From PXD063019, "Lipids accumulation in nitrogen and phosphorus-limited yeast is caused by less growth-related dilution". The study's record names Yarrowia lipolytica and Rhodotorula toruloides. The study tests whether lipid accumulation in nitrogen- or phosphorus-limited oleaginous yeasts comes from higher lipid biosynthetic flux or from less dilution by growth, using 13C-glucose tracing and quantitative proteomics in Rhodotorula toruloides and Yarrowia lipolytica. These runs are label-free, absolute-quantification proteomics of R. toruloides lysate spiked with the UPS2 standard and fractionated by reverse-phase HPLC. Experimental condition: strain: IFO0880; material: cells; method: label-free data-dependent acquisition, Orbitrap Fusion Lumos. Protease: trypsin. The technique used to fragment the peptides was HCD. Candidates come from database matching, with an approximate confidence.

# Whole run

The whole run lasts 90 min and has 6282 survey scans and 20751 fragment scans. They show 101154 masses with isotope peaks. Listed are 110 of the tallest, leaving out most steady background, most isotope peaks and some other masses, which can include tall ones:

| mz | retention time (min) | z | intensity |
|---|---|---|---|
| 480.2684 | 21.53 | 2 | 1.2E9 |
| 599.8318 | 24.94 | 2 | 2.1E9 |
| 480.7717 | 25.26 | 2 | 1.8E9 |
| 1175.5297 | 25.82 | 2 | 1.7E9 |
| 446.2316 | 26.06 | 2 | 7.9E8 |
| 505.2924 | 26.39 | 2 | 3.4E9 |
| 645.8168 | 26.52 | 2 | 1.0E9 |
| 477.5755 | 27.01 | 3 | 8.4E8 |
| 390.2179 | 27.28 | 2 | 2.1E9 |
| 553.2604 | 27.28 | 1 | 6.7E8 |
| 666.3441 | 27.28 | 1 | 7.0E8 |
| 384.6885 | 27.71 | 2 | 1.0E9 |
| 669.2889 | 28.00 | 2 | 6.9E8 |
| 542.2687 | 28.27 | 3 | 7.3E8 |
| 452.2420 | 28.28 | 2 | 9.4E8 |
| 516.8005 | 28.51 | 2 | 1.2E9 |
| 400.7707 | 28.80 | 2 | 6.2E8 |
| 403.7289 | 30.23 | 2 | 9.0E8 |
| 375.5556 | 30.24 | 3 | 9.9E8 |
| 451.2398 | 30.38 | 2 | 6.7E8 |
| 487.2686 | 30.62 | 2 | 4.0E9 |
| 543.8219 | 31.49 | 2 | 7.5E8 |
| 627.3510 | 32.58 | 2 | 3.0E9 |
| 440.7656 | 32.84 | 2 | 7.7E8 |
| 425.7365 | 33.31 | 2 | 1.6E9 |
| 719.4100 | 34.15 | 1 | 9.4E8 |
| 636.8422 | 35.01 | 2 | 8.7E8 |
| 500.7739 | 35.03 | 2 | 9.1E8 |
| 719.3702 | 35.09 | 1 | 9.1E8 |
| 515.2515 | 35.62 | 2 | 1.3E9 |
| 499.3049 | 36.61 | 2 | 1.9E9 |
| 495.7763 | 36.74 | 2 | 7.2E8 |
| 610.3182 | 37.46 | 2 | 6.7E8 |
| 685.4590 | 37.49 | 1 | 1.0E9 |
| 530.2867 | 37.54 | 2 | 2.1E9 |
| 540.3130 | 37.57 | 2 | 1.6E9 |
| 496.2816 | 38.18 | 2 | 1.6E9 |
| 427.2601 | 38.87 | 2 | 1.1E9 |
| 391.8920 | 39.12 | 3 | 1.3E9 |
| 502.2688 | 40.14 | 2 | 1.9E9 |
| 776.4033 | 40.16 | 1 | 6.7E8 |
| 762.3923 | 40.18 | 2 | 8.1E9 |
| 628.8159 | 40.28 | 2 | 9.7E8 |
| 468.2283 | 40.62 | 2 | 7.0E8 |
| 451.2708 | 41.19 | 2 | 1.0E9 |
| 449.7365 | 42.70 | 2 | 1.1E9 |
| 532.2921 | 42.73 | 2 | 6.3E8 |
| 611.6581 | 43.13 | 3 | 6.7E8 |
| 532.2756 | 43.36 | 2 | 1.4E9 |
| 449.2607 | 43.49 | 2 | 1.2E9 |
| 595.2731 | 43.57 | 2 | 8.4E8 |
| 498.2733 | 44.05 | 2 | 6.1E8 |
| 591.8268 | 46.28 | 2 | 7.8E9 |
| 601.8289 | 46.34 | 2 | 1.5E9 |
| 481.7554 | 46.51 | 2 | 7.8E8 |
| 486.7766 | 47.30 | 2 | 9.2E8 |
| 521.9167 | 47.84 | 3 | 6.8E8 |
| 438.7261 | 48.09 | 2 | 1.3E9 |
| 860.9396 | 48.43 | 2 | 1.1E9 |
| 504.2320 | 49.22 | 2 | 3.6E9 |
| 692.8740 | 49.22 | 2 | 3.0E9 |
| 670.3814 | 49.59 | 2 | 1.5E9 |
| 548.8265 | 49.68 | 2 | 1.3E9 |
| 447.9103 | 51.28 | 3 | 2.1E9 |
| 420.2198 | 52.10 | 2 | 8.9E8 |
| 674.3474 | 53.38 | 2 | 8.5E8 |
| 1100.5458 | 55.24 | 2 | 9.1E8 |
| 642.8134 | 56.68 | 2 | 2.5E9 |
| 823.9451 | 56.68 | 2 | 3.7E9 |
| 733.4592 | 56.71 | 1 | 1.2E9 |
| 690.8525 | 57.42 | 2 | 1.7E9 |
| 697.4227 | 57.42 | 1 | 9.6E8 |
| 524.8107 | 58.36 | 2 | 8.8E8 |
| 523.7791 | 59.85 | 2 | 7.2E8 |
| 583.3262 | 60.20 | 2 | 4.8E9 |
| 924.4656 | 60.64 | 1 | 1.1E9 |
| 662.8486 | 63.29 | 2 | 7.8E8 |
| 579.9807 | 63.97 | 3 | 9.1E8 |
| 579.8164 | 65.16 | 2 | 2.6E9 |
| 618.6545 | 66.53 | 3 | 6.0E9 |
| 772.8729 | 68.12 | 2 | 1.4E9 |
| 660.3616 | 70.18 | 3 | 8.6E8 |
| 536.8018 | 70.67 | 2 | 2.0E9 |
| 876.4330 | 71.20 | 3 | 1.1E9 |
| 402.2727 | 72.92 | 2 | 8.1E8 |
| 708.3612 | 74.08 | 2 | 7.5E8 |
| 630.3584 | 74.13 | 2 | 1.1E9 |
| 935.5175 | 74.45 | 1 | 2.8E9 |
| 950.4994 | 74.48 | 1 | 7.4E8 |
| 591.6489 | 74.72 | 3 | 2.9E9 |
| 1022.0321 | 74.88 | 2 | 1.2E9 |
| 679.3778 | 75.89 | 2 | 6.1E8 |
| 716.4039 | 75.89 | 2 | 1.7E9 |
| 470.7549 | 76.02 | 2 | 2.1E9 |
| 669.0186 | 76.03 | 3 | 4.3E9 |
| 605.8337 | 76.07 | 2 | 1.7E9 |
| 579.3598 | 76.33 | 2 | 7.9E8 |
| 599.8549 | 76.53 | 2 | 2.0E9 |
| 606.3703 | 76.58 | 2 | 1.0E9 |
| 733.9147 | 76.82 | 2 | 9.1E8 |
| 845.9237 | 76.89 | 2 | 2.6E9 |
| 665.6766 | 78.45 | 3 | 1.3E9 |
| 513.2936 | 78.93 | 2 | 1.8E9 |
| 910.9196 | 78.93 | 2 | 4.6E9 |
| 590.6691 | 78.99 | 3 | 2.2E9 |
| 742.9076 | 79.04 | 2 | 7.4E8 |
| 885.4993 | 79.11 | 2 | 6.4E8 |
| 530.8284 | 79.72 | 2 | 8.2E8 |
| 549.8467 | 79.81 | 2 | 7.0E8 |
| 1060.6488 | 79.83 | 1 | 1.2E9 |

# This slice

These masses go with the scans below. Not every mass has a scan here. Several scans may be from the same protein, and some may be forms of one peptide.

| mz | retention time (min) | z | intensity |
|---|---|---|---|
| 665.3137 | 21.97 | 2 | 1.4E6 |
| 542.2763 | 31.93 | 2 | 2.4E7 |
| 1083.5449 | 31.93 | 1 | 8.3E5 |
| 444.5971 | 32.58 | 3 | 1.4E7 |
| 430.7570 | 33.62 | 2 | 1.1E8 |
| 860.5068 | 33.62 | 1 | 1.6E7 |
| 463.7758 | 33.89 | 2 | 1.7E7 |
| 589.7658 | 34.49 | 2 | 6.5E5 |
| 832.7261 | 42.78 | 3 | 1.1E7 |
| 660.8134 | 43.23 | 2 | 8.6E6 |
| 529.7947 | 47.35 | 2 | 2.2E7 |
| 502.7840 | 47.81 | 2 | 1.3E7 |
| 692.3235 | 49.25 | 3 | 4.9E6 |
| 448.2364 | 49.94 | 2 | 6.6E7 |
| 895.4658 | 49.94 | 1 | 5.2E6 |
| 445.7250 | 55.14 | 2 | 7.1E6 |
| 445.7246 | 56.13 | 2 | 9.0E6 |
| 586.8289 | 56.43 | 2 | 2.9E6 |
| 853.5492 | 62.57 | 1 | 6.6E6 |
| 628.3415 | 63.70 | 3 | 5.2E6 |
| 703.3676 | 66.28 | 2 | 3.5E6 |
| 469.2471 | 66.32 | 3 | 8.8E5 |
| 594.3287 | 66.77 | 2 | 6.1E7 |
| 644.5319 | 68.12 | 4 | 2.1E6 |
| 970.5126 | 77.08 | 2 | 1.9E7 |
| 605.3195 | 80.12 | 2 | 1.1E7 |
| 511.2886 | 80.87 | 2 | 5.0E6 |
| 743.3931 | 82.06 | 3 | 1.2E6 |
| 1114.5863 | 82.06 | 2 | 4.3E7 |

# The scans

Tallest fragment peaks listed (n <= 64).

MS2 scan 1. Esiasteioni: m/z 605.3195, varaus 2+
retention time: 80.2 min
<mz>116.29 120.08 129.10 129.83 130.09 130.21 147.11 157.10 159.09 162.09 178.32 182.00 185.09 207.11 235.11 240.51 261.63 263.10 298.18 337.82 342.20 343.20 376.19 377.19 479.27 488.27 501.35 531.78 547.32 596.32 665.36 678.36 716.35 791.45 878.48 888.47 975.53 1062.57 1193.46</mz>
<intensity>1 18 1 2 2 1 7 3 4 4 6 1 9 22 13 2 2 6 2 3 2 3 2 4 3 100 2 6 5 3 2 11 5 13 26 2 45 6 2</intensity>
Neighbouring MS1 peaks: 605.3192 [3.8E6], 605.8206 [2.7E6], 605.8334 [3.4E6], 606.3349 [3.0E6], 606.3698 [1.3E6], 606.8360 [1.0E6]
Matched peaks: y1 (147.11); y4 (547.32); y5 (678.36); y6 (791.45); y7 (878.48); y8 (975.53); y8++ (488.27); y9 (1062.57); y9++ (531.78); b2 (235.11); y1-H2O (129.10); y1-NH3 (130.09); y8-H2O++ (479.27); a2 (207.11); prec-H2O++ (596.32); int(SP-CO) (157.10); int(SP) (185.09); int(PSL) (298.18); int(PSLMTW) (716.35); immonium F (120.08); immonium W (159.09)
Matches: {"FSPSLMTWIK": "high, 99%"}
Protein: Prolyl endopeptidase (AAT19DRAFT_14232, A0A2T0AB22)

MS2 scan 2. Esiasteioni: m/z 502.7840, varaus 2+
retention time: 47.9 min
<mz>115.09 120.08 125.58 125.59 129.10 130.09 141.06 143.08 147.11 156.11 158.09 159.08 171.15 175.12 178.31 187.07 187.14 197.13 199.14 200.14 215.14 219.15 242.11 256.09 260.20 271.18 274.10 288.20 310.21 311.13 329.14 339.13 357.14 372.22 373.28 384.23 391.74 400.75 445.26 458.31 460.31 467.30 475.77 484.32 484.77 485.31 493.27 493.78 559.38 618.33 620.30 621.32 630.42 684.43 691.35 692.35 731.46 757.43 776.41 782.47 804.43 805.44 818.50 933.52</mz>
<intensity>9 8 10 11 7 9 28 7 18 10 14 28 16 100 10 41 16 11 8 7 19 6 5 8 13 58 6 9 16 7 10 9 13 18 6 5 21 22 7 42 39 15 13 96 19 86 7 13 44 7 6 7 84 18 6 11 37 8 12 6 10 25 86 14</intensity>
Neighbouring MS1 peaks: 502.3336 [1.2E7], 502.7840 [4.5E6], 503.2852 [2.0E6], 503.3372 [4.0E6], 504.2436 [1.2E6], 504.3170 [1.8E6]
Matched peaks: y1 (147.11); y2 (260.20); y3 (373.28); y4 (460.31); y5 (559.38); y6 (630.42); y7 (731.46); y8 (818.50); y9 (933.52); b2 (187.07); b3 (274.10); y1-H2O (129.10); y1-NH3 (130.09); y8-H2O++ (400.75); b3-H2O (256.09); b4-H2O (357.14); a2 (159.08); prec-H2O++ (493.78)
Matches: {"ADSTAVSLLK": "high, 99%"}
Protein: RHTO0S07e02080g1_1 (RHTO0S_07e02080g, A0A061AYK2)

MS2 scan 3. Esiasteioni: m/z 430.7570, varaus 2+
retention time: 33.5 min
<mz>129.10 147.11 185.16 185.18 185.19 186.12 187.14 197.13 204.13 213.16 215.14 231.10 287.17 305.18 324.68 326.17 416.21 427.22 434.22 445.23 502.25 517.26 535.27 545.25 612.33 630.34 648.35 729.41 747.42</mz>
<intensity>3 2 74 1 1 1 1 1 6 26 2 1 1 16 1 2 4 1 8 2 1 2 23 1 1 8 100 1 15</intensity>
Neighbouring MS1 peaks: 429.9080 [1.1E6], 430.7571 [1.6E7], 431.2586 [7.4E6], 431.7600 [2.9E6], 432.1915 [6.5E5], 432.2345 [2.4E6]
Matched peaks: y1 (147.11); y2 (204.13); y3 (305.18); y4 (434.22); y5 (535.27); y6 (648.35); y6++ (324.68); y7 (747.42); b2 (213.16); y1-H2O (129.10); y2-H2O (186.12); y3-H2O (287.17); y4-H2O (416.21); y5-H2O (517.26); y6-H2O (630.34); y7-H2O (729.41); a2 (185.16); int(LT-CO) (187.14); int(LT-H2O) (197.13); int(LT) (215.14); int(TE) (231.10); int(LTET) (445.23)
Matches: {"LVLTETGK": "high, 99%"}
Protein: FGENESH: predicted gene_18.20 protein (FGENESH: predicted gene_18.20, A0A0K3CR79)

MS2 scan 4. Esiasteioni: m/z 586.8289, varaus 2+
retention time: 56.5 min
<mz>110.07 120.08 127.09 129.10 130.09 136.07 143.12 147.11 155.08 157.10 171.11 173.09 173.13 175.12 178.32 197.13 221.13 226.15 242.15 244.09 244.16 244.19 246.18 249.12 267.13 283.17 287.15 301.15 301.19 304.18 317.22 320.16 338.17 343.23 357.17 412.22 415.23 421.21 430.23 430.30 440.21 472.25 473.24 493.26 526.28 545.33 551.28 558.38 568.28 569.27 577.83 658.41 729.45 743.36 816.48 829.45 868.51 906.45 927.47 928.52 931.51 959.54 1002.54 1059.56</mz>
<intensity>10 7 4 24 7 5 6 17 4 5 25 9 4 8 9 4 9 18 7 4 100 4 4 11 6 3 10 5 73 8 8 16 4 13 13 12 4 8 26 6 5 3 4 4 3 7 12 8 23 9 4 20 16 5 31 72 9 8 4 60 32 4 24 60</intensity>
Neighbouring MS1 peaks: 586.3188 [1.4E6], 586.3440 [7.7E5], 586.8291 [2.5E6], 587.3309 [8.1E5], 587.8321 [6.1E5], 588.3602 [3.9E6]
Matched peaks: y1 (147.11); y2 (246.18); y3 (317.22); y4 (430.30); y5 (545.33); y6 (658.41); y7 (729.45); y8 (816.48); y9 (931.51); y10 (1002.54); y11 (1059.56); b2 (171.11); b3 (242.15); b4 (357.17); b8 (743.36); b10 (927.47); y1-H2O (129.10); y1-NH3 (130.09); y10-NH3++ (493.26); a2 (143.12); prec-H2O++ (577.83); int(GAD) (244.09)
Matches: {"IGADSAIDIAVK": "high, 99%"}
Protein: BY PROTMAP: gi|472585646|gb|EMS23197.1| tRNA-splicing endonuclease [Rhodosporidium toruloides NP11] gi|647400666|emb|CDR46333.1| RHTO0S12e03224g1_1 [Rhodosporidium toruloides] (FGENESH: predicted gene_14.131, A0A0K3CQG7)

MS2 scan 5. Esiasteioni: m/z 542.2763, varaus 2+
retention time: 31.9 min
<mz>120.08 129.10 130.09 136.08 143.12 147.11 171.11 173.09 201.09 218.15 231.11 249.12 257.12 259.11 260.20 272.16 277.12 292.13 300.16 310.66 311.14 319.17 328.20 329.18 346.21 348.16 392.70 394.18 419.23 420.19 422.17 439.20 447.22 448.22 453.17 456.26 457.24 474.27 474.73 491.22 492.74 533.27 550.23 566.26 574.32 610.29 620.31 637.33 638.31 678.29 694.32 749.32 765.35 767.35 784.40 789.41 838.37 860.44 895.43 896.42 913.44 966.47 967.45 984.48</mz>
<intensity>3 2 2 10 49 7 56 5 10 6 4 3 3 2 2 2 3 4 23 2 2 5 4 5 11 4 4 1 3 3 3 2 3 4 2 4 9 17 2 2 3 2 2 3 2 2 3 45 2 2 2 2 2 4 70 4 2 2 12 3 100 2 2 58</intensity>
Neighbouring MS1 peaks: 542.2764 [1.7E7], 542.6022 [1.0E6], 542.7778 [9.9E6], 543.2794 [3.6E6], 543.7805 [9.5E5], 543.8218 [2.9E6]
Matched peaks: y1 (147.11); y2 (218.15); y3 (346.21); y4 (474.27); y5 (637.33); y5++ (319.17); y6 (784.40); y6++ (392.70); y7 (913.44); y8 (984.48); y8++ (492.74); b2 (171.11); b3 (300.16); b4 (447.22); b5 (610.29); y1-H2O (129.10); y1-NH3 (130.09); y3-H2O (328.20); y3-NH3 (329.18); y4-H2O (456.26); y4-NH3 (457.24); y5-NH3 (620.31); y5-NH3++ (310.66); y7-H2O (895.43); y7-NH3 (896.42); y7-H2O++ (448.22); y8-H2O (966.47); y8-NH3 (967.45); a2 (143.12); a3 (272.16); a4 (419.23); prec-H2O++ (533.27); int(AE-CO) (173.09); int(AE) (201.09); int(EF-CO) (249.12); int(QQ) (257.12); int(EF-H2O) (259.11); int(EF) (277.12); int(YQ) (292.13); int(FY) (311.14); int(AEF) (348.16); int(YQQ) (420.19); int(FYQ) (439.20); int(YQQA) (491.22); immonium F (120.08); immonium Y (136.08)
Matches: {"VAEFYQQAK": "high, 99%"}
Protein: BY PROTMAP: gi|472585696|gb|EMS23247.1| pH signal transduction protein [Rhodosporidium toruloides NP11] gi|647400617|emb|CDR46256.1| RHTO0S12e02124g1_1 [Rhodosporidium toruloides] (FGENESH: predicted gene_14.190, A0A0K3CMB2)

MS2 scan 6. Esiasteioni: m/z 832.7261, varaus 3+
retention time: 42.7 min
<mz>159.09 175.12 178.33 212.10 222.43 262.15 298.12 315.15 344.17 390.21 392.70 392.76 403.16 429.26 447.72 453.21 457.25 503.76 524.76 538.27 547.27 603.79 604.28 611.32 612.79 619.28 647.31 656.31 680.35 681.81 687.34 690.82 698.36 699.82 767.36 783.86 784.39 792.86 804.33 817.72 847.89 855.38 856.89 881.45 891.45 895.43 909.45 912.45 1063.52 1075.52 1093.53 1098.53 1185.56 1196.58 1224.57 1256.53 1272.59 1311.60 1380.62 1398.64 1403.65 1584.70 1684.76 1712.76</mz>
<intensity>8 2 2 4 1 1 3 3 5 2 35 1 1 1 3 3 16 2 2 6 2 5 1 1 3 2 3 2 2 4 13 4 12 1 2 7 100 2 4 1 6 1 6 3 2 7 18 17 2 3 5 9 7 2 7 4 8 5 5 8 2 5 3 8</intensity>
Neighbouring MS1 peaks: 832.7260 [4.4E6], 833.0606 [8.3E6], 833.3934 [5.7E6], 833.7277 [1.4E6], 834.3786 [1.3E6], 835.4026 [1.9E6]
Matched peaks: y1 (175.12); y2 (262.15); y3 (390.21); y6 (687.34); y6++ (344.17); y7 (784.39); y7++ (392.70); y8 (912.45); y9 (1098.53); y10 (1185.56); y11 (1272.59); y12 (1403.65); b4 (457.25); b6 (611.32); b7 (698.36); b9 (909.45); b10++ (503.76); b11 (1093.53); b11++ (547.27); b12 (1224.57); b12++ (612.79); b13 (1311.60); b13++ (656.31); b14 (1398.64); b14++ (699.82); b15 (1584.70); b15++ (792.86); b16 (1712.76); b16++ (856.89); y7-NH3 (767.36); y8-NH3 (895.43); y8-H2O++ (447.72); b7-H2O (680.35); b9-H2O (891.45); b11-H2O (1075.52); b11-H2O++ (538.27); b12-H2O++ (603.79); b12-NH3++ (604.28); b13-H2O++ (647.31); b14-H2O (1380.62); b14-H2O++ (690.82); b15-H2O++ (783.86); b16-H2O++ (847.89); a4 (429.26); a9 (881.45); a12 (1196.58); int(PN) (212.10); int(WQ) (315.15); int(PSMS) (403.16); int(PGSPN) (453.21); immonium W (159.09)
Matches: {"RTAQPGSPNPSMSSWQPPAEQSR": "high, 99%"}
Protein: CUE domain-containing protein (FGENESH: predicted gene_7.246, A0A0K3CHN6)

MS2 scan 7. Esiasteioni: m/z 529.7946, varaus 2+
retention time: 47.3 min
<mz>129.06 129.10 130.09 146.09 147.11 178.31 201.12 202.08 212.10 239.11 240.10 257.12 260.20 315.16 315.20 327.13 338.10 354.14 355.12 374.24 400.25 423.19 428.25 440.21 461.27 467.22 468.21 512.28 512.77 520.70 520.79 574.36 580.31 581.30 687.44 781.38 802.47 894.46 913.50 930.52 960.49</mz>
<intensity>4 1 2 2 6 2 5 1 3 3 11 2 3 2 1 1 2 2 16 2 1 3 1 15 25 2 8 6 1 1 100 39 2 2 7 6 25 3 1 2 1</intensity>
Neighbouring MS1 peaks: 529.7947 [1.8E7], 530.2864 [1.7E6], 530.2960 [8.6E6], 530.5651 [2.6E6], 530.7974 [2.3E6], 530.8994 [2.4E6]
Matched peaks: y1 (147.11); y2 (260.20); y3 (374.24); y4 (461.27); y5 (574.36); y6 (687.44); y7 (802.47); y8 (930.52); b2 (257.12); y1-H2O (129.10); y1-NH3 (130.09); y8-NH3 (913.50); b2-H2O (239.11); b2-NH3 (240.10); b3-H2O (354.14); b3-NH3 (355.12); b4-H2O (467.22); b4-NH3 (468.21); b5-H2O (580.31); b5-NH3 (581.30); b7-H2O (781.38); b8-H2O (894.46); prec-H2O++ (520.79); int(LS) (201.12); int(SN) (202.08); int(LSN) (315.16); int(ILSN) (428.25)
Matches: {"QQDILSNIK": "high, 99%"}
Protein: BY PROTMAP: gi|472585696|gb|EMS23247.1| pH signal transduction protein [Rhodosporidium toruloides NP11] gi|647400617|emb|CDR46256.1| RHTO0S12e02124g1_1 [Rhodosporidium toruloides] (FGENESH: predicted gene_14.190, A0A0K3CMB2)

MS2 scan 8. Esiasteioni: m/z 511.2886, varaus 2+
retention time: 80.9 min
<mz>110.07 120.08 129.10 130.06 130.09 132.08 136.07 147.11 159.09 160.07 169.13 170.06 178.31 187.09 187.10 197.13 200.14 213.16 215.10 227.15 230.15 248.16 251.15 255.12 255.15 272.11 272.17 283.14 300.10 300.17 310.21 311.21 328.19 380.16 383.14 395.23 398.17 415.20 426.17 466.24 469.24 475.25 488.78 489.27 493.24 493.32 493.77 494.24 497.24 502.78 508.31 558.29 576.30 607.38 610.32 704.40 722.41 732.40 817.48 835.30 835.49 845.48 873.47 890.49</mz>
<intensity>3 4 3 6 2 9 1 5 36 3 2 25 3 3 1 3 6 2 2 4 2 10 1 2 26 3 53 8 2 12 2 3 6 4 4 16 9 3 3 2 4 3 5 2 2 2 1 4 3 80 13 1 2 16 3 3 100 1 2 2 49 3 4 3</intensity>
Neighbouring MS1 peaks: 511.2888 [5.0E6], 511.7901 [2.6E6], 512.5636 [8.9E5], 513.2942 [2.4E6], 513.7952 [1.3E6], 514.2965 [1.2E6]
Matched peaks: y1 (147.11); y2 (248.16); y3 (395.23); y4 (508.31); y5 (607.38); y6 (722.41); y7 (835.49); b2 (300.17); b3 (415.20); y1-H2O (129.10); y1-NH3 (130.09); y2-H2O (230.15); y6-H2O (704.40); y7-H2O (817.48); a2 (272.17); prec-NH3++ (502.78); int(VL) (213.16); int(DV) (215.10); int(LDV) (328.19); int(DVLF) (475.25); immonium F (120.08); immonium W (159.09)
Matches: {"WLDVLFTK": "high, 99%"}
Protein: DNA polymerase epsilon catalytic subunit (FGENESH: predicted gene_10.120, A0A0K3CL53)

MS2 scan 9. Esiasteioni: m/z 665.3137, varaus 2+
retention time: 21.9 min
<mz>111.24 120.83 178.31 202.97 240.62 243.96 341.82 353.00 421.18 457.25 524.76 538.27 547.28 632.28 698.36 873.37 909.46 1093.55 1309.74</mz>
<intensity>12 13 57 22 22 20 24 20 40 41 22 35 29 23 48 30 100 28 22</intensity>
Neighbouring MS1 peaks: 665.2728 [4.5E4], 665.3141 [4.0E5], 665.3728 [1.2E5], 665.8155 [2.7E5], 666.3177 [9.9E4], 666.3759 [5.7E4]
Against scan 6, this peptide measures about 1166.54 Da lighter. Shared peaks include that scan's b4, b7, b9, b11 and b11++.
Matched peaks: y4 (421.18); y6 (632.28); y9 (873.37); b4 (457.25); b7 (698.36); b9 (909.46); b11 (1093.55); b11++ (547.28); b11-H2O++ (538.27)
Matches: {"RTAQPGSPNPSMS": "fairly high, 85%"}
Protein: CUE domain-containing protein (FGENESH: predicted gene_7.246, A0A0K3CHN6)

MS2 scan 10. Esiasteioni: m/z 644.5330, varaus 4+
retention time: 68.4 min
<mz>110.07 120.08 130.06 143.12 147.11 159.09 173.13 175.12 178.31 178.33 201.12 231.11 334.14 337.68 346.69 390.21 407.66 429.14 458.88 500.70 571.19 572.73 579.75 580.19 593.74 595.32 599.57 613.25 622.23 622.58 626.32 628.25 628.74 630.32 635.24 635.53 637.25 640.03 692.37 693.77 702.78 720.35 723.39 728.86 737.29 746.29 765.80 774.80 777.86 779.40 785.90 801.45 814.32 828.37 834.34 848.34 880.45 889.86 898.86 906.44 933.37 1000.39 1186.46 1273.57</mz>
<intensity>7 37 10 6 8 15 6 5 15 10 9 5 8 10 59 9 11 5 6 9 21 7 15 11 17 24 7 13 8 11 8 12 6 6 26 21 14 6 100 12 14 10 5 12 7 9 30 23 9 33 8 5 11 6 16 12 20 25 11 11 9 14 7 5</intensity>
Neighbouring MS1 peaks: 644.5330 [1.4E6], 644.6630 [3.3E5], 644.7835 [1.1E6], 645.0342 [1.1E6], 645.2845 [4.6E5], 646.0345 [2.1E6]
Matched peaks: y1 (175.12); y5 (595.32); y6 (692.37); y6++ (346.69); y7 (779.40); y7++ (390.21); y8 (880.45); b5++ (334.14); b6 (814.32); b6++ (407.66); b7 (1000.39); b7++ (500.70); b8 (1186.46); b8++ (593.74); b9++ (637.25); b10++ (702.78); b11++ (746.29); b12++ (774.80); b13++ (848.34); b14++ (898.86); b14+++ (599.57); y6-H2O++ (337.68); b9-H2O++ (628.25); b9-NH3++ (628.74); b10-H2O++ (693.77); b11-H2O++ (737.29); b12-H2O++ (765.80); b14-H2O++ (889.86); b15-H2O++ (933.37); prec-H2O++++ (640.03); int(TV-CO) (173.13); int(TV) (201.12); immonium H (110.07); immonium F (120.08); immonium W (159.09)
Matches: {"REHDEM(+15.99)WWSMSGFTSPGTVYR": "high, 99%"}
Protein: Prolyl endopeptidase (AAT19DRAFT_14232, A0A2T0AB22)

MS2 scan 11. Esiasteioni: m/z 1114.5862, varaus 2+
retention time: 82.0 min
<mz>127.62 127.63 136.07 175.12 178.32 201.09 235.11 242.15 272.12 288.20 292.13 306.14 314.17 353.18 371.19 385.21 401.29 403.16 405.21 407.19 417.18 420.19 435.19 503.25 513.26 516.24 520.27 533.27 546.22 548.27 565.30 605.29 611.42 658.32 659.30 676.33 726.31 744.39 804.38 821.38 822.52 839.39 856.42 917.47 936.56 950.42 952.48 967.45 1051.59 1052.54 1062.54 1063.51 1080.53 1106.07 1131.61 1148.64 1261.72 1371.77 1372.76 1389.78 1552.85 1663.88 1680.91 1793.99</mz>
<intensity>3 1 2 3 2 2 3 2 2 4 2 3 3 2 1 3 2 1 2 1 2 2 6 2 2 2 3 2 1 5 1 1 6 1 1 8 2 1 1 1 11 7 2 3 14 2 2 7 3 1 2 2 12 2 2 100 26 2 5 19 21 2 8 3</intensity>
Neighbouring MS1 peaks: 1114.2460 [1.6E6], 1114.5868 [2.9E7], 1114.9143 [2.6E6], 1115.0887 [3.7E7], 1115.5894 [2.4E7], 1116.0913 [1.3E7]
Matched peaks: y1 (175.12); y2 (288.20); y3 (401.29); y5 (611.42); y7 (822.52); y8 (936.56); y9 (1051.59); y10 (1148.64); y11 (1261.72); y12 (1389.78); y13 (1552.85); y14 (1680.91); y15 (1793.99); b2 (235.11); b3 (306.14); b4 (435.19); b5 (548.27); b6 (676.33); b7 (839.39); b8 (967.45); b9 (1080.53); y10-NH3 (1131.61); y12-H2O (1371.77); y12-NH3 (1372.76); y14-NH3 (1663.88); b4-H2O (417.18); b6-H2O (658.32); b6-NH3 (659.30); b7-H2O (821.38); b8-NH3 (950.42); b9-NH3 (1063.51); a4 (407.19); a5 (520.27); a9 (1052.54); prec-NH3++ (1106.07); int(AE) (201.09); int(LQ) (242.15); int(AAE) (272.12); int(QY) (292.13); int(AEL) (314.17); int(ELQ-H2O) (353.18); int(ELQ) (371.19); int(AAEL) (385.21); int(LQY) (405.21); int(QYQ) (420.19); int(LQYQ) (533.27); immonium Y (136.07)
Matches: {"YAAELQYQLPDNPNPLLLR": "high, 99%"}
Protein: Prolyl endopeptidase (AAT19DRAFT_14232, A0A2T0AB22)

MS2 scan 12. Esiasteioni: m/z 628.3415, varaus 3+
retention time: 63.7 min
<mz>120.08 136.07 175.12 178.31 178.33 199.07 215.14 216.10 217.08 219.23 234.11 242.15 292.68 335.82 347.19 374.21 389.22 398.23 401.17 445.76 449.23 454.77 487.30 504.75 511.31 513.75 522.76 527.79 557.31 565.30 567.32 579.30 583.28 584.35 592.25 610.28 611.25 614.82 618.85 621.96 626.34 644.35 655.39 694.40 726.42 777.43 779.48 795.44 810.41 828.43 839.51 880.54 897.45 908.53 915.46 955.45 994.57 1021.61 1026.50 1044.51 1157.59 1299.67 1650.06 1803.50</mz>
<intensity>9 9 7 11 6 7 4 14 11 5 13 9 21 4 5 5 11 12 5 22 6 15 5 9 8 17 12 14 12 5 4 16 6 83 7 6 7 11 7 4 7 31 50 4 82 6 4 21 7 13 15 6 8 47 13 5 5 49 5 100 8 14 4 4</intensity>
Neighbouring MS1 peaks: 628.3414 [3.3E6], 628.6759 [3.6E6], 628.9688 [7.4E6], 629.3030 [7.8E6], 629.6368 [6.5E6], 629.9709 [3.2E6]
Matched peaks: y1 (175.12); y3 (374.21); y4 (487.30); y5 (584.35); y5++ (292.68); y6 (655.39); y7 (726.42); y8 (839.51); b4 (557.31); b5 (644.35); b7 (828.43); b8 (915.46); b9 (1044.51); b9++ (522.76); b10 (1157.59); b10++ (579.30); b11++ (614.82); b12 (1299.67); b5-H2O (626.34); b8-H2O (897.45); b8-H2O++ (449.23); b9-H2O (1026.50); b9-H2O++ (513.75); int(SE-H2O) (199.07); int(TL) (215.14); int(SE) (217.08); int(PSSE) (401.17)
Matches: {"RWTLSPSSEIAAPLAQR": "high, 99%"}
Protein: BY PROTMAP: gi|472585696|gb|EMS23247.1| pH signal transduction protein [Rhodosporidium toruloides NP11] gi|647400617|emb|CDR46256.1| RHTO0S12e02124g1_1 [Rhodosporidium toruloides] (FGENESH: predicted gene_14.190, A0A0K3CMB2)

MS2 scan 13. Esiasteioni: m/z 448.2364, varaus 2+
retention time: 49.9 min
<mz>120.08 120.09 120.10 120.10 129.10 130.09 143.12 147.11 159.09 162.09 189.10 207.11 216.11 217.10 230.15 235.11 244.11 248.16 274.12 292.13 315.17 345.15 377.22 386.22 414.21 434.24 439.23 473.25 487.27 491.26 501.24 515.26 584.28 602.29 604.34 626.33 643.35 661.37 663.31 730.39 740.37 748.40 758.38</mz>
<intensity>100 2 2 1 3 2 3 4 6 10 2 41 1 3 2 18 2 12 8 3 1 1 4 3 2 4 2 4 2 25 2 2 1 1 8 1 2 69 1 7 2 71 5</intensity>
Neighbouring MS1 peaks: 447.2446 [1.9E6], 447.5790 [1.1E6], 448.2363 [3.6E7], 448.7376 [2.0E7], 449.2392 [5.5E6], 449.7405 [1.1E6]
Matched peaks: y1 (147.11); y2 (248.16); y3 (434.24); y4 (491.26); y5 (604.34); y6 (661.37); y7 (748.40); b2 (235.11); b3 (292.13); y1-H2O (129.10); y1-NH3 (130.09); y2-H2O (230.15); y4-H2O (473.25); y6-H2O (643.35); y7-H2O (730.39); b2-H2O (217.10); b3-H2O (274.12); a2 (207.11); prec-H2O++ (439.23); int(GW-CO) (216.11); int(GW) (244.11); int(SGIG) (315.17); int(GWT) (345.15); int(GIGW) (414.21); immonium F (120.08); immonium W (159.09)
Matches: {"FSGIGWTK": "high, 99%"}
Protein: Prolyl endopeptidase (AAT19DRAFT_14232, A0A2T0AB22)

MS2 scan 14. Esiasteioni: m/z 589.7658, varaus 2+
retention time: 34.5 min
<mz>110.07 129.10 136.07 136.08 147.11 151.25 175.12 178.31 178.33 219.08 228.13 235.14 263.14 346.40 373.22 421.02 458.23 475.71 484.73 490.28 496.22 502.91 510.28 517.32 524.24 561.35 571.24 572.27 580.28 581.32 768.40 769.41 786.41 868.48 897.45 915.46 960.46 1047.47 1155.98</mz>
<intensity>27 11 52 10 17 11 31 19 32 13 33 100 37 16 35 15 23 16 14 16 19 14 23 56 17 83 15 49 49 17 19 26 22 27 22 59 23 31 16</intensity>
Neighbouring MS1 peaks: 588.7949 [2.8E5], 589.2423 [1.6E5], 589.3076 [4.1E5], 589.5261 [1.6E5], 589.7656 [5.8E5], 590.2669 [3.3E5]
Matched peaks: no assignments
Matches: not identified

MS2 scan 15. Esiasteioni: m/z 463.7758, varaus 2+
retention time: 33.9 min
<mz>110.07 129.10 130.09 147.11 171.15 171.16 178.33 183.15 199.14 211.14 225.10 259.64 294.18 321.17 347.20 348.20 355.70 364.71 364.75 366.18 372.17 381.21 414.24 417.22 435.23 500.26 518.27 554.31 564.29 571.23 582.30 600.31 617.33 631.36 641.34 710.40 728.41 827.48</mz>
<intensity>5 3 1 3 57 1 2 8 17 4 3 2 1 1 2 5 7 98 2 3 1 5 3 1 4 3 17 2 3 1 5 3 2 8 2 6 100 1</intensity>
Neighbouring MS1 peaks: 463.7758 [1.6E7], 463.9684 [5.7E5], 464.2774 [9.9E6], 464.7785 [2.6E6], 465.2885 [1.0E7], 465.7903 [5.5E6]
Matched peaks: y1 (147.11); y2 (294.18); y3 (381.21); y4 (518.27); y4++ (259.64); y5 (631.36); y6 (728.41); y6++ (364.71); y7 (827.48); y7++ (414.24); b2 (199.14); y1-H2O (129.10); y1-NH3 (130.09); y4-H2O (500.26); y6-H2O (710.40); y6-H2O++ (355.70); a2 (171.15); int(PL-CO) (183.15); int(PL) (211.14); int(HS) (225.10); int(PLH) (348.20); int(HSF) (372.17); int(PLHS) (435.23); int(PLHSF) (582.30); immonium H (110.07)
Matches: {"VVPLHSFK": "high, 99%"}
Protein: Prolyl endopeptidase (AAT19DRAFT_14232, A0A2T0AB22)

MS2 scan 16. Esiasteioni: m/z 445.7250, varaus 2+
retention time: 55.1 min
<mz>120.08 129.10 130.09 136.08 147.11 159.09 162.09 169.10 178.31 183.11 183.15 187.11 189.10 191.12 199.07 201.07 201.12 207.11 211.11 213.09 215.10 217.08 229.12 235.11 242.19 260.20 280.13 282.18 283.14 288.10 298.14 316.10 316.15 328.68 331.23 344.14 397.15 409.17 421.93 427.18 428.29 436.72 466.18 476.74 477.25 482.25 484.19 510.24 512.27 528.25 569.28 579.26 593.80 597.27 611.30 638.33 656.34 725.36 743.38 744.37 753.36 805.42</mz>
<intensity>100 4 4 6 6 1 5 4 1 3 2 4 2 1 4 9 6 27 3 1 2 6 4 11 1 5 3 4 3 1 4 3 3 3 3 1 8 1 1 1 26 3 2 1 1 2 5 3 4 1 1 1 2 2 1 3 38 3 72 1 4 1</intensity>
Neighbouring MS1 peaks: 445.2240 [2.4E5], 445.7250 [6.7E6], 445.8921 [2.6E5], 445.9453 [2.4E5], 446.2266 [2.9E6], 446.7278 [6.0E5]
Matched peaks: y1 (147.11); y2 (260.20); y3 (331.23); y4 (428.29); y5 (656.34); y5++ (328.68); y6 (743.38); b2 (235.11); y1-H2O (129.10); y1-NH3 (130.09); y2-H2O (242.19); y6-H2O (725.36); a2 (207.11); prec-H2O++ (436.72); int(PA) (169.10); int(PAL) (282.18); int(SC(+125.05)-CO) (288.10); int(SC(+125.05)) (316.10); int(C(+125.05)PA) (397.15); int(SC(+125.05)PA) (484.19); int(C(+125.05)PAL) (510.24); immonium F (120.08)
Matches: {"FSC(+125.05)PALK": "high, 99%"}
Protein: Prolyl endopeptidase (AAT19DRAFT_14232, A0A2T0AB22)

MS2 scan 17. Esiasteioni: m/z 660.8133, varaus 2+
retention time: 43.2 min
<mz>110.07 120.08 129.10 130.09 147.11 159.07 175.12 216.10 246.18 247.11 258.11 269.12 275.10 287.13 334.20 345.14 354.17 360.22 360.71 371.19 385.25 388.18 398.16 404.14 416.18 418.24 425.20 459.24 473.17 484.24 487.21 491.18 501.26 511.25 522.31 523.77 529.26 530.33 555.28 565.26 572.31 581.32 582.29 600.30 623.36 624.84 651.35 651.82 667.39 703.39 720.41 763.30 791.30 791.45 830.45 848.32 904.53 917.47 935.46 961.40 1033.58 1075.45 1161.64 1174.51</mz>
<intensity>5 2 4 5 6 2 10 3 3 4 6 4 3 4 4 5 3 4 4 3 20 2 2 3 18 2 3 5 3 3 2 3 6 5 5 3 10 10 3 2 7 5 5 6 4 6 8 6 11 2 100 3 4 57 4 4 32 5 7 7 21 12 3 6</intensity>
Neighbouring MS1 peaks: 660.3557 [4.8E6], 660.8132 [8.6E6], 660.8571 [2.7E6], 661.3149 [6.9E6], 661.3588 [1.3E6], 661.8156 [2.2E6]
Matched peaks: y1 (147.11); y2 (246.18); y3 (360.22); y5 (530.33); y6 (667.39); y6++ (334.20); y7 (830.45); y8 (917.47); y8++ (459.24); y9++ (523.77); b2 (275.10); b3 (404.14); b4 (491.18); b6 (791.30); b7 (848.32); b8 (961.40); b9 (1075.45); b10 (1174.51); y1-H2O (129.10); y1-NH3 (130.09); b4-H2O (473.17); a2 (247.11); a6 (763.30); prec-H2O++ (651.82); immonium H (110.07)
Matches: {"(-17.03)-QYESYHGINVK": "high, 99%"}
Protein: RHTO0S06e08614g1_1 (RHTO0S_06e08614g, A0A061AWJ4)

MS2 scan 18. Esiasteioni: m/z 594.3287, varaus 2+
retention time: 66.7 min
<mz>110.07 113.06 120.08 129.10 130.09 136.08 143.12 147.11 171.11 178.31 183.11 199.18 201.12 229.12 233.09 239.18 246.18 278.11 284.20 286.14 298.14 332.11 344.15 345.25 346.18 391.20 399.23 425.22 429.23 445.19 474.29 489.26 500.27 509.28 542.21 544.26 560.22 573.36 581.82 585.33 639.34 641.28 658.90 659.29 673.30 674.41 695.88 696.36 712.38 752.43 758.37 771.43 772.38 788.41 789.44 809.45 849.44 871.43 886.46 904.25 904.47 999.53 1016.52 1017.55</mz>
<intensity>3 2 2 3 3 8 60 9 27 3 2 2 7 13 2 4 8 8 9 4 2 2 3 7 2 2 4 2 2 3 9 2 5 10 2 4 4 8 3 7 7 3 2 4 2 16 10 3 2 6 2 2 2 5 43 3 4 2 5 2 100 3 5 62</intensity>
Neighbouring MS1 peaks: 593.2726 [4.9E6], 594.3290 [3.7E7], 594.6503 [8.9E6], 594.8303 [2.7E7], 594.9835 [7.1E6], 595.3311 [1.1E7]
Matched peaks: y1 (147.11); y2 (246.18); y3 (345.25); y4 (474.29); y5 (573.36); y6 (674.41); y7 (789.44); y8 (904.47); y9 (1017.55); y9++ (509.28); b2 (171.11); b3 (284.20); b4 (399.23); y1-H2O (129.10); y1-NH3 (130.09); y7-H2O (771.43); y8-H2O (886.46); y9-H2O (999.53); y9-H2O++ (500.27); b7-H2O (696.36); a2 (143.12); prec-H2O++ (585.33); int(TV-H2O) (183.11); int(TV) (201.12); int(LD) (229.12); int(DDT) (332.11); int(LDD) (344.15); int(TVEV) (429.23); int(LDDT) (445.19)
Matches: {"GLLDDTVEVVK": "high, 99%"}
Protein: Ubiquitin carboxyl-terminal hydrolase (FGENESH: predicted gene_1.40, A0A0K3C3L1)

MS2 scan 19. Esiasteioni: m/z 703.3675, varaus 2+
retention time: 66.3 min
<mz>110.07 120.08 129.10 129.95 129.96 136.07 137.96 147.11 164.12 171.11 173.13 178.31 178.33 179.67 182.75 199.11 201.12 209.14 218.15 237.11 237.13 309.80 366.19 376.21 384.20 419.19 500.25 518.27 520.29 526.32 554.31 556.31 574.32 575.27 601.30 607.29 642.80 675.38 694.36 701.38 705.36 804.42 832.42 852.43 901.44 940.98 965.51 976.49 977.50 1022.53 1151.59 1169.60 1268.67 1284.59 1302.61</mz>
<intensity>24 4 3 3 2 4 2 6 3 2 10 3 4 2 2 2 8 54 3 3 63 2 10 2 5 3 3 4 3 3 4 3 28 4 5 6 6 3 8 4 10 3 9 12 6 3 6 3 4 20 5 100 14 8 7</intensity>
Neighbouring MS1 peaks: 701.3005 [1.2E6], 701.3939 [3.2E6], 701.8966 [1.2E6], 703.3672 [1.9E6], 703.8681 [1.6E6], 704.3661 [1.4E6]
Matched peaks: y1 (147.11); y2 (218.15); y4 (376.21); y6 (574.32); y7 (705.36); y8 (852.43); y9 (965.51); y10 (1022.53); y11 (1169.60); y12 (1268.67); b2 (237.13); b3 (384.20); b5 (554.31); b6 (701.38); b7 (832.42); y1-H2O (129.10); y2-NH3 (201.12); y6-H2O (556.31); y11-H2O (1151.59); b3-H2O (366.19); a2 (209.14); a5 (526.32); a7 (804.42); prec-H2O++ (694.36); int(GL) (171.11); int(PT) (199.11); immonium H (110.07); immonium F (120.08)
Matches: {"HVFGLFMPTGTAK": "high, 99%"}
Protein: DNA polymerase epsilon catalytic subunit (FGENESH: predicted gene_10.120, A0A0K3CL53)

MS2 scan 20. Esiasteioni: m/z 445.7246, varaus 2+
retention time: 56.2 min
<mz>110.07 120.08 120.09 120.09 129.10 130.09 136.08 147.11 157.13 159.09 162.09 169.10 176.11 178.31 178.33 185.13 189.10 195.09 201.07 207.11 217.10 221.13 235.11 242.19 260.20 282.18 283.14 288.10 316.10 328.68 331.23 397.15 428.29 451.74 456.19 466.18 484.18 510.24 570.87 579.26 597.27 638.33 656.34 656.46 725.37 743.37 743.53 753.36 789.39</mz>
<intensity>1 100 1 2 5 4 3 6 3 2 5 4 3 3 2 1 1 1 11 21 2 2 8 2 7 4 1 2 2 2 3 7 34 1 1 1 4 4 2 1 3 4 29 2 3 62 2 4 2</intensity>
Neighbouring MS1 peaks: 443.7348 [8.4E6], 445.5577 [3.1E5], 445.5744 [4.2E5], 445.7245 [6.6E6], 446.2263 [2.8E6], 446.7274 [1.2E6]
Same precursor as scan 16. Shared peaks include scan 16's b2, y1, y2, y3, y4, y5, y5++ and y6.
Matched peaks: y1 (147.11); y2 (260.20); y3 (331.23); y4 (428.29); y5 (656.34); y5++ (328.68); y6 (743.37); b2 (235.11); y1-H2O (129.10); y1-NH3 (130.09); y2-H2O (242.19); y6-H2O (725.37); b2-H2O (217.10); a2 (207.11); int(AL-CO) (157.13); int(PA) (169.10); int(AL) (185.13); int(PAL) (282.18); int(SC(+125.05)-CO) (288.10); int(SC(+125.05)) (316.10); int(C(+125.05)PA) (397.15); int(SC(+125.05)PA) (484.18); int(C(+125.05)PAL) (510.24); immonium F (120.08)
Matches: {"FSC(+125.05)PALK": "high, 99%"}
Protein: Prolyl endopeptidase (AAT19DRAFT_14232, A0A2T0AB22)

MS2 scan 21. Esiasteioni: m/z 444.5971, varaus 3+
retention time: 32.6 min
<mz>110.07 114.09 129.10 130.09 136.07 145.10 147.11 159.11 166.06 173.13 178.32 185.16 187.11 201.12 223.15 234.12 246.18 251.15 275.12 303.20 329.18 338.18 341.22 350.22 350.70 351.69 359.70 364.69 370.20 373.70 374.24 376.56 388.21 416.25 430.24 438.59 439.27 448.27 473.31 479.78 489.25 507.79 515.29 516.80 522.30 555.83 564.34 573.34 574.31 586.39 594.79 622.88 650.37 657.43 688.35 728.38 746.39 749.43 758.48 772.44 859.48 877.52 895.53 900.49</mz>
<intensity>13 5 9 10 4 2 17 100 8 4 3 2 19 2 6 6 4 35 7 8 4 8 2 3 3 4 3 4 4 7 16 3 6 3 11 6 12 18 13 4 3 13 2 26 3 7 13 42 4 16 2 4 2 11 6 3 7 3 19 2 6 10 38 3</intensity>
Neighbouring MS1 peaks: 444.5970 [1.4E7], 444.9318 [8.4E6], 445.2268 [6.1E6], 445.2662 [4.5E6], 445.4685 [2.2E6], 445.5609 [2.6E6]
Matched peaks: y1 (147.11); y2 (246.18); y3 (303.20); y4 (374.24); y5 (473.31); y6 (586.39); y7 (657.43); y8 (758.48); y9 (895.53); y9++ (448.27); y10++ (516.80); y11++ (573.34); y12++ (622.88); b2 (187.11); b5 (574.31); b6++ (338.18); b7 (746.39); b7++ (373.70); b8 (859.48); b8++ (430.24); b9++ (479.78); b10++ (515.29); y1-H2O (129.10); y1-NH3 (130.09); y9-H2O (877.52); y9-H2O++ (439.27); y10-H2O++ (507.79); y11-H2O++ (564.34); b6-H2O++ (329.18); b7-H2O (728.38); b7-H2O++ (364.69); a2 (159.11); prec-H2O+++ (438.59); int(LH-CO) (223.15); int(LH) (251.15); int(HH) (275.12); int(LVAG) (341.22); int(VLH) (350.22); int(LHH) (388.21); int(LHHT) (489.25); immonium H (110.07)
Matches: {"SVLHHTALVAGVK": "high, 99%"}
Protein: BY PROTMAP: gi|472580944|gb|EMS18705.1| transcription factor [Rhodosporidium toruloides NP11] gi|647402669|emb|CDR48882.1| RHTO0S21e00892g1_1 [Rhodosporidium toruloides] (FGENESH: predicted gene_9.83, A0A0K3CNX2)

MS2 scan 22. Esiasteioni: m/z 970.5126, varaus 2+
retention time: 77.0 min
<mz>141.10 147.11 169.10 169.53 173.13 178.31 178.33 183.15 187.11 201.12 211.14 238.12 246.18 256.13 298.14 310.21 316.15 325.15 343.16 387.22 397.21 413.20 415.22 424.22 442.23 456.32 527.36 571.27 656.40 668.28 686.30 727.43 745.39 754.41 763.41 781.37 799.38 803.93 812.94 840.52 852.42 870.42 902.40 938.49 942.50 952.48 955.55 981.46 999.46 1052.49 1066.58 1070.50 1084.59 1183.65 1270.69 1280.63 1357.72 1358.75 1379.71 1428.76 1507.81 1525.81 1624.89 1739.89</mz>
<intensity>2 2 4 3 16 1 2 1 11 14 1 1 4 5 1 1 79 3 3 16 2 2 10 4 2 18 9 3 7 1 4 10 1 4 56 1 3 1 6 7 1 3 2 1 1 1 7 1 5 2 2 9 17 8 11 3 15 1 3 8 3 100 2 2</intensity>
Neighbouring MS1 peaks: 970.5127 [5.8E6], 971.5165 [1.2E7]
Matched peaks: y1 (147.11); y2 (246.18); y4 (456.32); y5 (527.36); y6 (656.40); y7 (727.43); y8 (840.52); y9 (955.55); y10 (1084.59); y11 (1183.65); y12 (1270.69); y13 (1357.72); y14 (1428.76); y15 (1525.81); y15++ (763.41); y16 (1624.89); y16++ (812.94); y17 (1739.89); b2 (201.12); b3 (316.15); b4 (415.22); y10-H2O (1066.58); y15-H2O (1507.81); y15-H2O++ (754.41); y16-H2O++ (803.93); b3-H2O (298.14); b4-H2O (397.21); a2 (173.13); a4 (387.22); int(PA-CO) (141.10); int(PA) (169.10); int(PI-CO) (183.15); int(SV) (187.11); int(PI) (211.14); int(PAS-H2O) (238.12); int(PAS) (256.13); int(PIV) (310.21); int(PASS) (343.16); int(PASSV) (442.23); int(PASSVE) (571.27)
Matches: {"SIDVPASSVEDLAEAPIVK": "high, 99%"}
Protein: FGENESH: predicted gene_18.20 protein (FGENESH: predicted gene_18.20, A0A0K3CR79)

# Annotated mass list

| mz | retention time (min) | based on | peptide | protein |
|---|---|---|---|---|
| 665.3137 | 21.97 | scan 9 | RTAQPGSPNPSMS | CUE domain-containing protein (A0A0K3CHN6) |
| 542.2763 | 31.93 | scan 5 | VAEFYQQAK | BY PROTMAP: gi|472585696|gb|EMS23247.1| pH signal transduction protein [Rhodosporidium toruloides NP11] gi|647400617|emb|CDR46256.1| RHTO0S12e02124g1_1 [Rhodosporidium toruloides] (A0A0K3CMB2) |
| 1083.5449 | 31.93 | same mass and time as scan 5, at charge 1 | VAEFYQQAK | BY PROTMAP: gi|472585696|gb|EMS23247.1| pH signal transduction protein [Rhodosporidium toruloides NP11] gi|647400617|emb|CDR46256.1| RHTO0S12e02124g1_1 [Rhodosporidium toruloides] (A0A0K3CMB2) |
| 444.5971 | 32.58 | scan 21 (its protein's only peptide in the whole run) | SVLHHTALVAGVK | BY PROTMAP: gi|472580944|gb|EMS18705.1| transcription factor [Rhodosporidium toruloides NP11] gi|647402669|emb|CDR48882.1| RHTO0S21e00892g1_1 [Rhodosporidium toruloides] (A0A0K3CNX2) (rests on one peptide) |
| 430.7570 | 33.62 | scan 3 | LVLTETGK | FGENESH: predicted gene_18.20 protein (A0A0K3CR79) |
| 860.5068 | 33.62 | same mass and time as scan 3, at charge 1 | LVLTETGK | FGENESH: predicted gene_18.20 protein (A0A0K3CR79) |
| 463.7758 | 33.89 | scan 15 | VVPLHSFK | Prolyl endopeptidase (A0A2T0AB22) |
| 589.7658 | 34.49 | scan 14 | no label | - |
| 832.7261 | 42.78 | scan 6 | RTAQPGSPNPSMSSWQPPAEQSR | CUE domain-containing protein (A0A0K3CHN6) |
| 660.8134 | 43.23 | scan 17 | (-17.03)-QYESYHGINVK | RHTO0S06e08614g1_1 (A0A061AWJ4) |
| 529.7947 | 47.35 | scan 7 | QQDILSNIK | BY PROTMAP: gi|472585696|gb|EMS23247.1| pH signal transduction protein [Rhodosporidium toruloides NP11] gi|647400617|emb|CDR46256.1| RHTO0S12e02124g1_1 [Rhodosporidium toruloides] (A0A0K3CMB2) |
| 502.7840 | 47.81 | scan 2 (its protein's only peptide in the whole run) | ADSTAVSLLK | RHTO0S07e02080g1_1 (A0A061AYK2) (rests on one peptide) |
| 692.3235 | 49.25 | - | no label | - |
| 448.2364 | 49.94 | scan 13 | FSGIGWTK | Prolyl endopeptidase (A0A2T0AB22) |
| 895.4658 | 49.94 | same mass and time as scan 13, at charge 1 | FSGIGWTK | Prolyl endopeptidase (A0A2T0AB22) |
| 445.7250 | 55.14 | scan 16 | FSC(+125.05)PALK | Prolyl endopeptidase (A0A2T0AB22) |
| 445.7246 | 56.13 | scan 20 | FSC(+125.05)PALK | Prolyl endopeptidase (A0A2T0AB22) |
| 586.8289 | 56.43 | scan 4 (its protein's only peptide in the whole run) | IGADSAIDIAVK | BY PROTMAP: gi|472585646|gb|EMS23197.1| tRNA-splicing endonuclease [Rhodosporidium toruloides NP11] gi|647400666|emb|CDR46333.1| RHTO0S12e03224g1_1 [Rhodosporidium toruloides] (A0A0K3CQG7) (rests on one peptide) |
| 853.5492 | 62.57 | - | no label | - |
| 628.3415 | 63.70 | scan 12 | RWTLSPSSEIAAPLAQR | BY PROTMAP: gi|472585696|gb|EMS23247.1| pH signal transduction protein [Rhodosporidium toruloides NP11] gi|647400617|emb|CDR46256.1| RHTO0S12e02124g1_1 [Rhodosporidium toruloides] (A0A0K3CMB2) |
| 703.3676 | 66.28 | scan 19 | HVFGLFMPTGTAK | DNA polymerase epsilon catalytic subunit (A0A0K3CL53) |
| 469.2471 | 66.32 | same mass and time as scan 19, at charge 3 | HVFGLFMPTGTAK | DNA polymerase epsilon catalytic subunit (A0A0K3CL53) |
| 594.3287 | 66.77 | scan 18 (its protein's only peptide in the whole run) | GLLDDTVEVVK | Ubiquitin carboxyl-terminal hydrolase (A0A0K3C3L1) (rests on one peptide) |
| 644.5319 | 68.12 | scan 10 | REHDEM(+15.99)WWSMSGFTSPGTVYR | Prolyl endopeptidase (A0A2T0AB22) |
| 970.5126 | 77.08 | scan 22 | SIDVPASSVEDLAEAPIVK | FGENESH: predicted gene_18.20 protein (A0A0K3CR79) |
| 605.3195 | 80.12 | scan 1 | FSPSLMTWIK | Prolyl endopeptidase (A0A2T0AB22) |
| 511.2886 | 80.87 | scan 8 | WLDVLFTK | DNA polymerase epsilon catalytic subunit (A0A0K3CL53) |
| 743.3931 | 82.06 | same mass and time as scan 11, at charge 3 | YAAELQYQLPDNPNPLLLR | Prolyl endopeptidase (A0A2T0AB22) |
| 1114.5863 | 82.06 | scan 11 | YAAELQYQLPDNPNPLLLR | Prolyl endopeptidase (A0A2T0AB22) |

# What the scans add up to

- Scans 1, 10, 11, 13, 15, 16 and 20: 6 peptides of Prolyl endopeptidase (AAT19DRAFT_14232, A0A2T0AB22). These scans cover residues 133-139, 252-259, 475-495, 576-585 and 733-759 of its 796 residues.
- Scans 3 and 22: 2 peptides of FGENESH: predicted gene_18.20 protein (FGENESH: predicted gene_18.20, A0A0K3CR79). These scans cover residues 38-45 and 113-131 of its 144 residues.
- Scans 5, 7 and 12: 3 peptides of BY PROTMAP: gi|472585696|gb|EMS23247.1| pH signal transduction protein [Rhodosporidium toruloides NP11] gi|647400617|emb|CDR46256.1| RHTO0S12e02124g1_1 [Rhodosporidium toruloides] (FGENESH: predicted gene_14.190, A0A0K3CMB2). These scans cover residues 237-245, 520-536 and 677-685 of its 857 residues.
- Scans 6 and 9: 2 peptides of CUE domain-containing protein (FGENESH: predicted gene_7.246, A0A0K3CHN6). These scans cover residues 168-190 of its 412 residues.
- Scans 8 and 19: 2 peptides of DNA polymerase epsilon catalytic subunit (FGENESH: predicted gene_10.120, A0A0K3CL53). These scans cover residues 1049-1056 and 1492-1504 of its 2246 residues.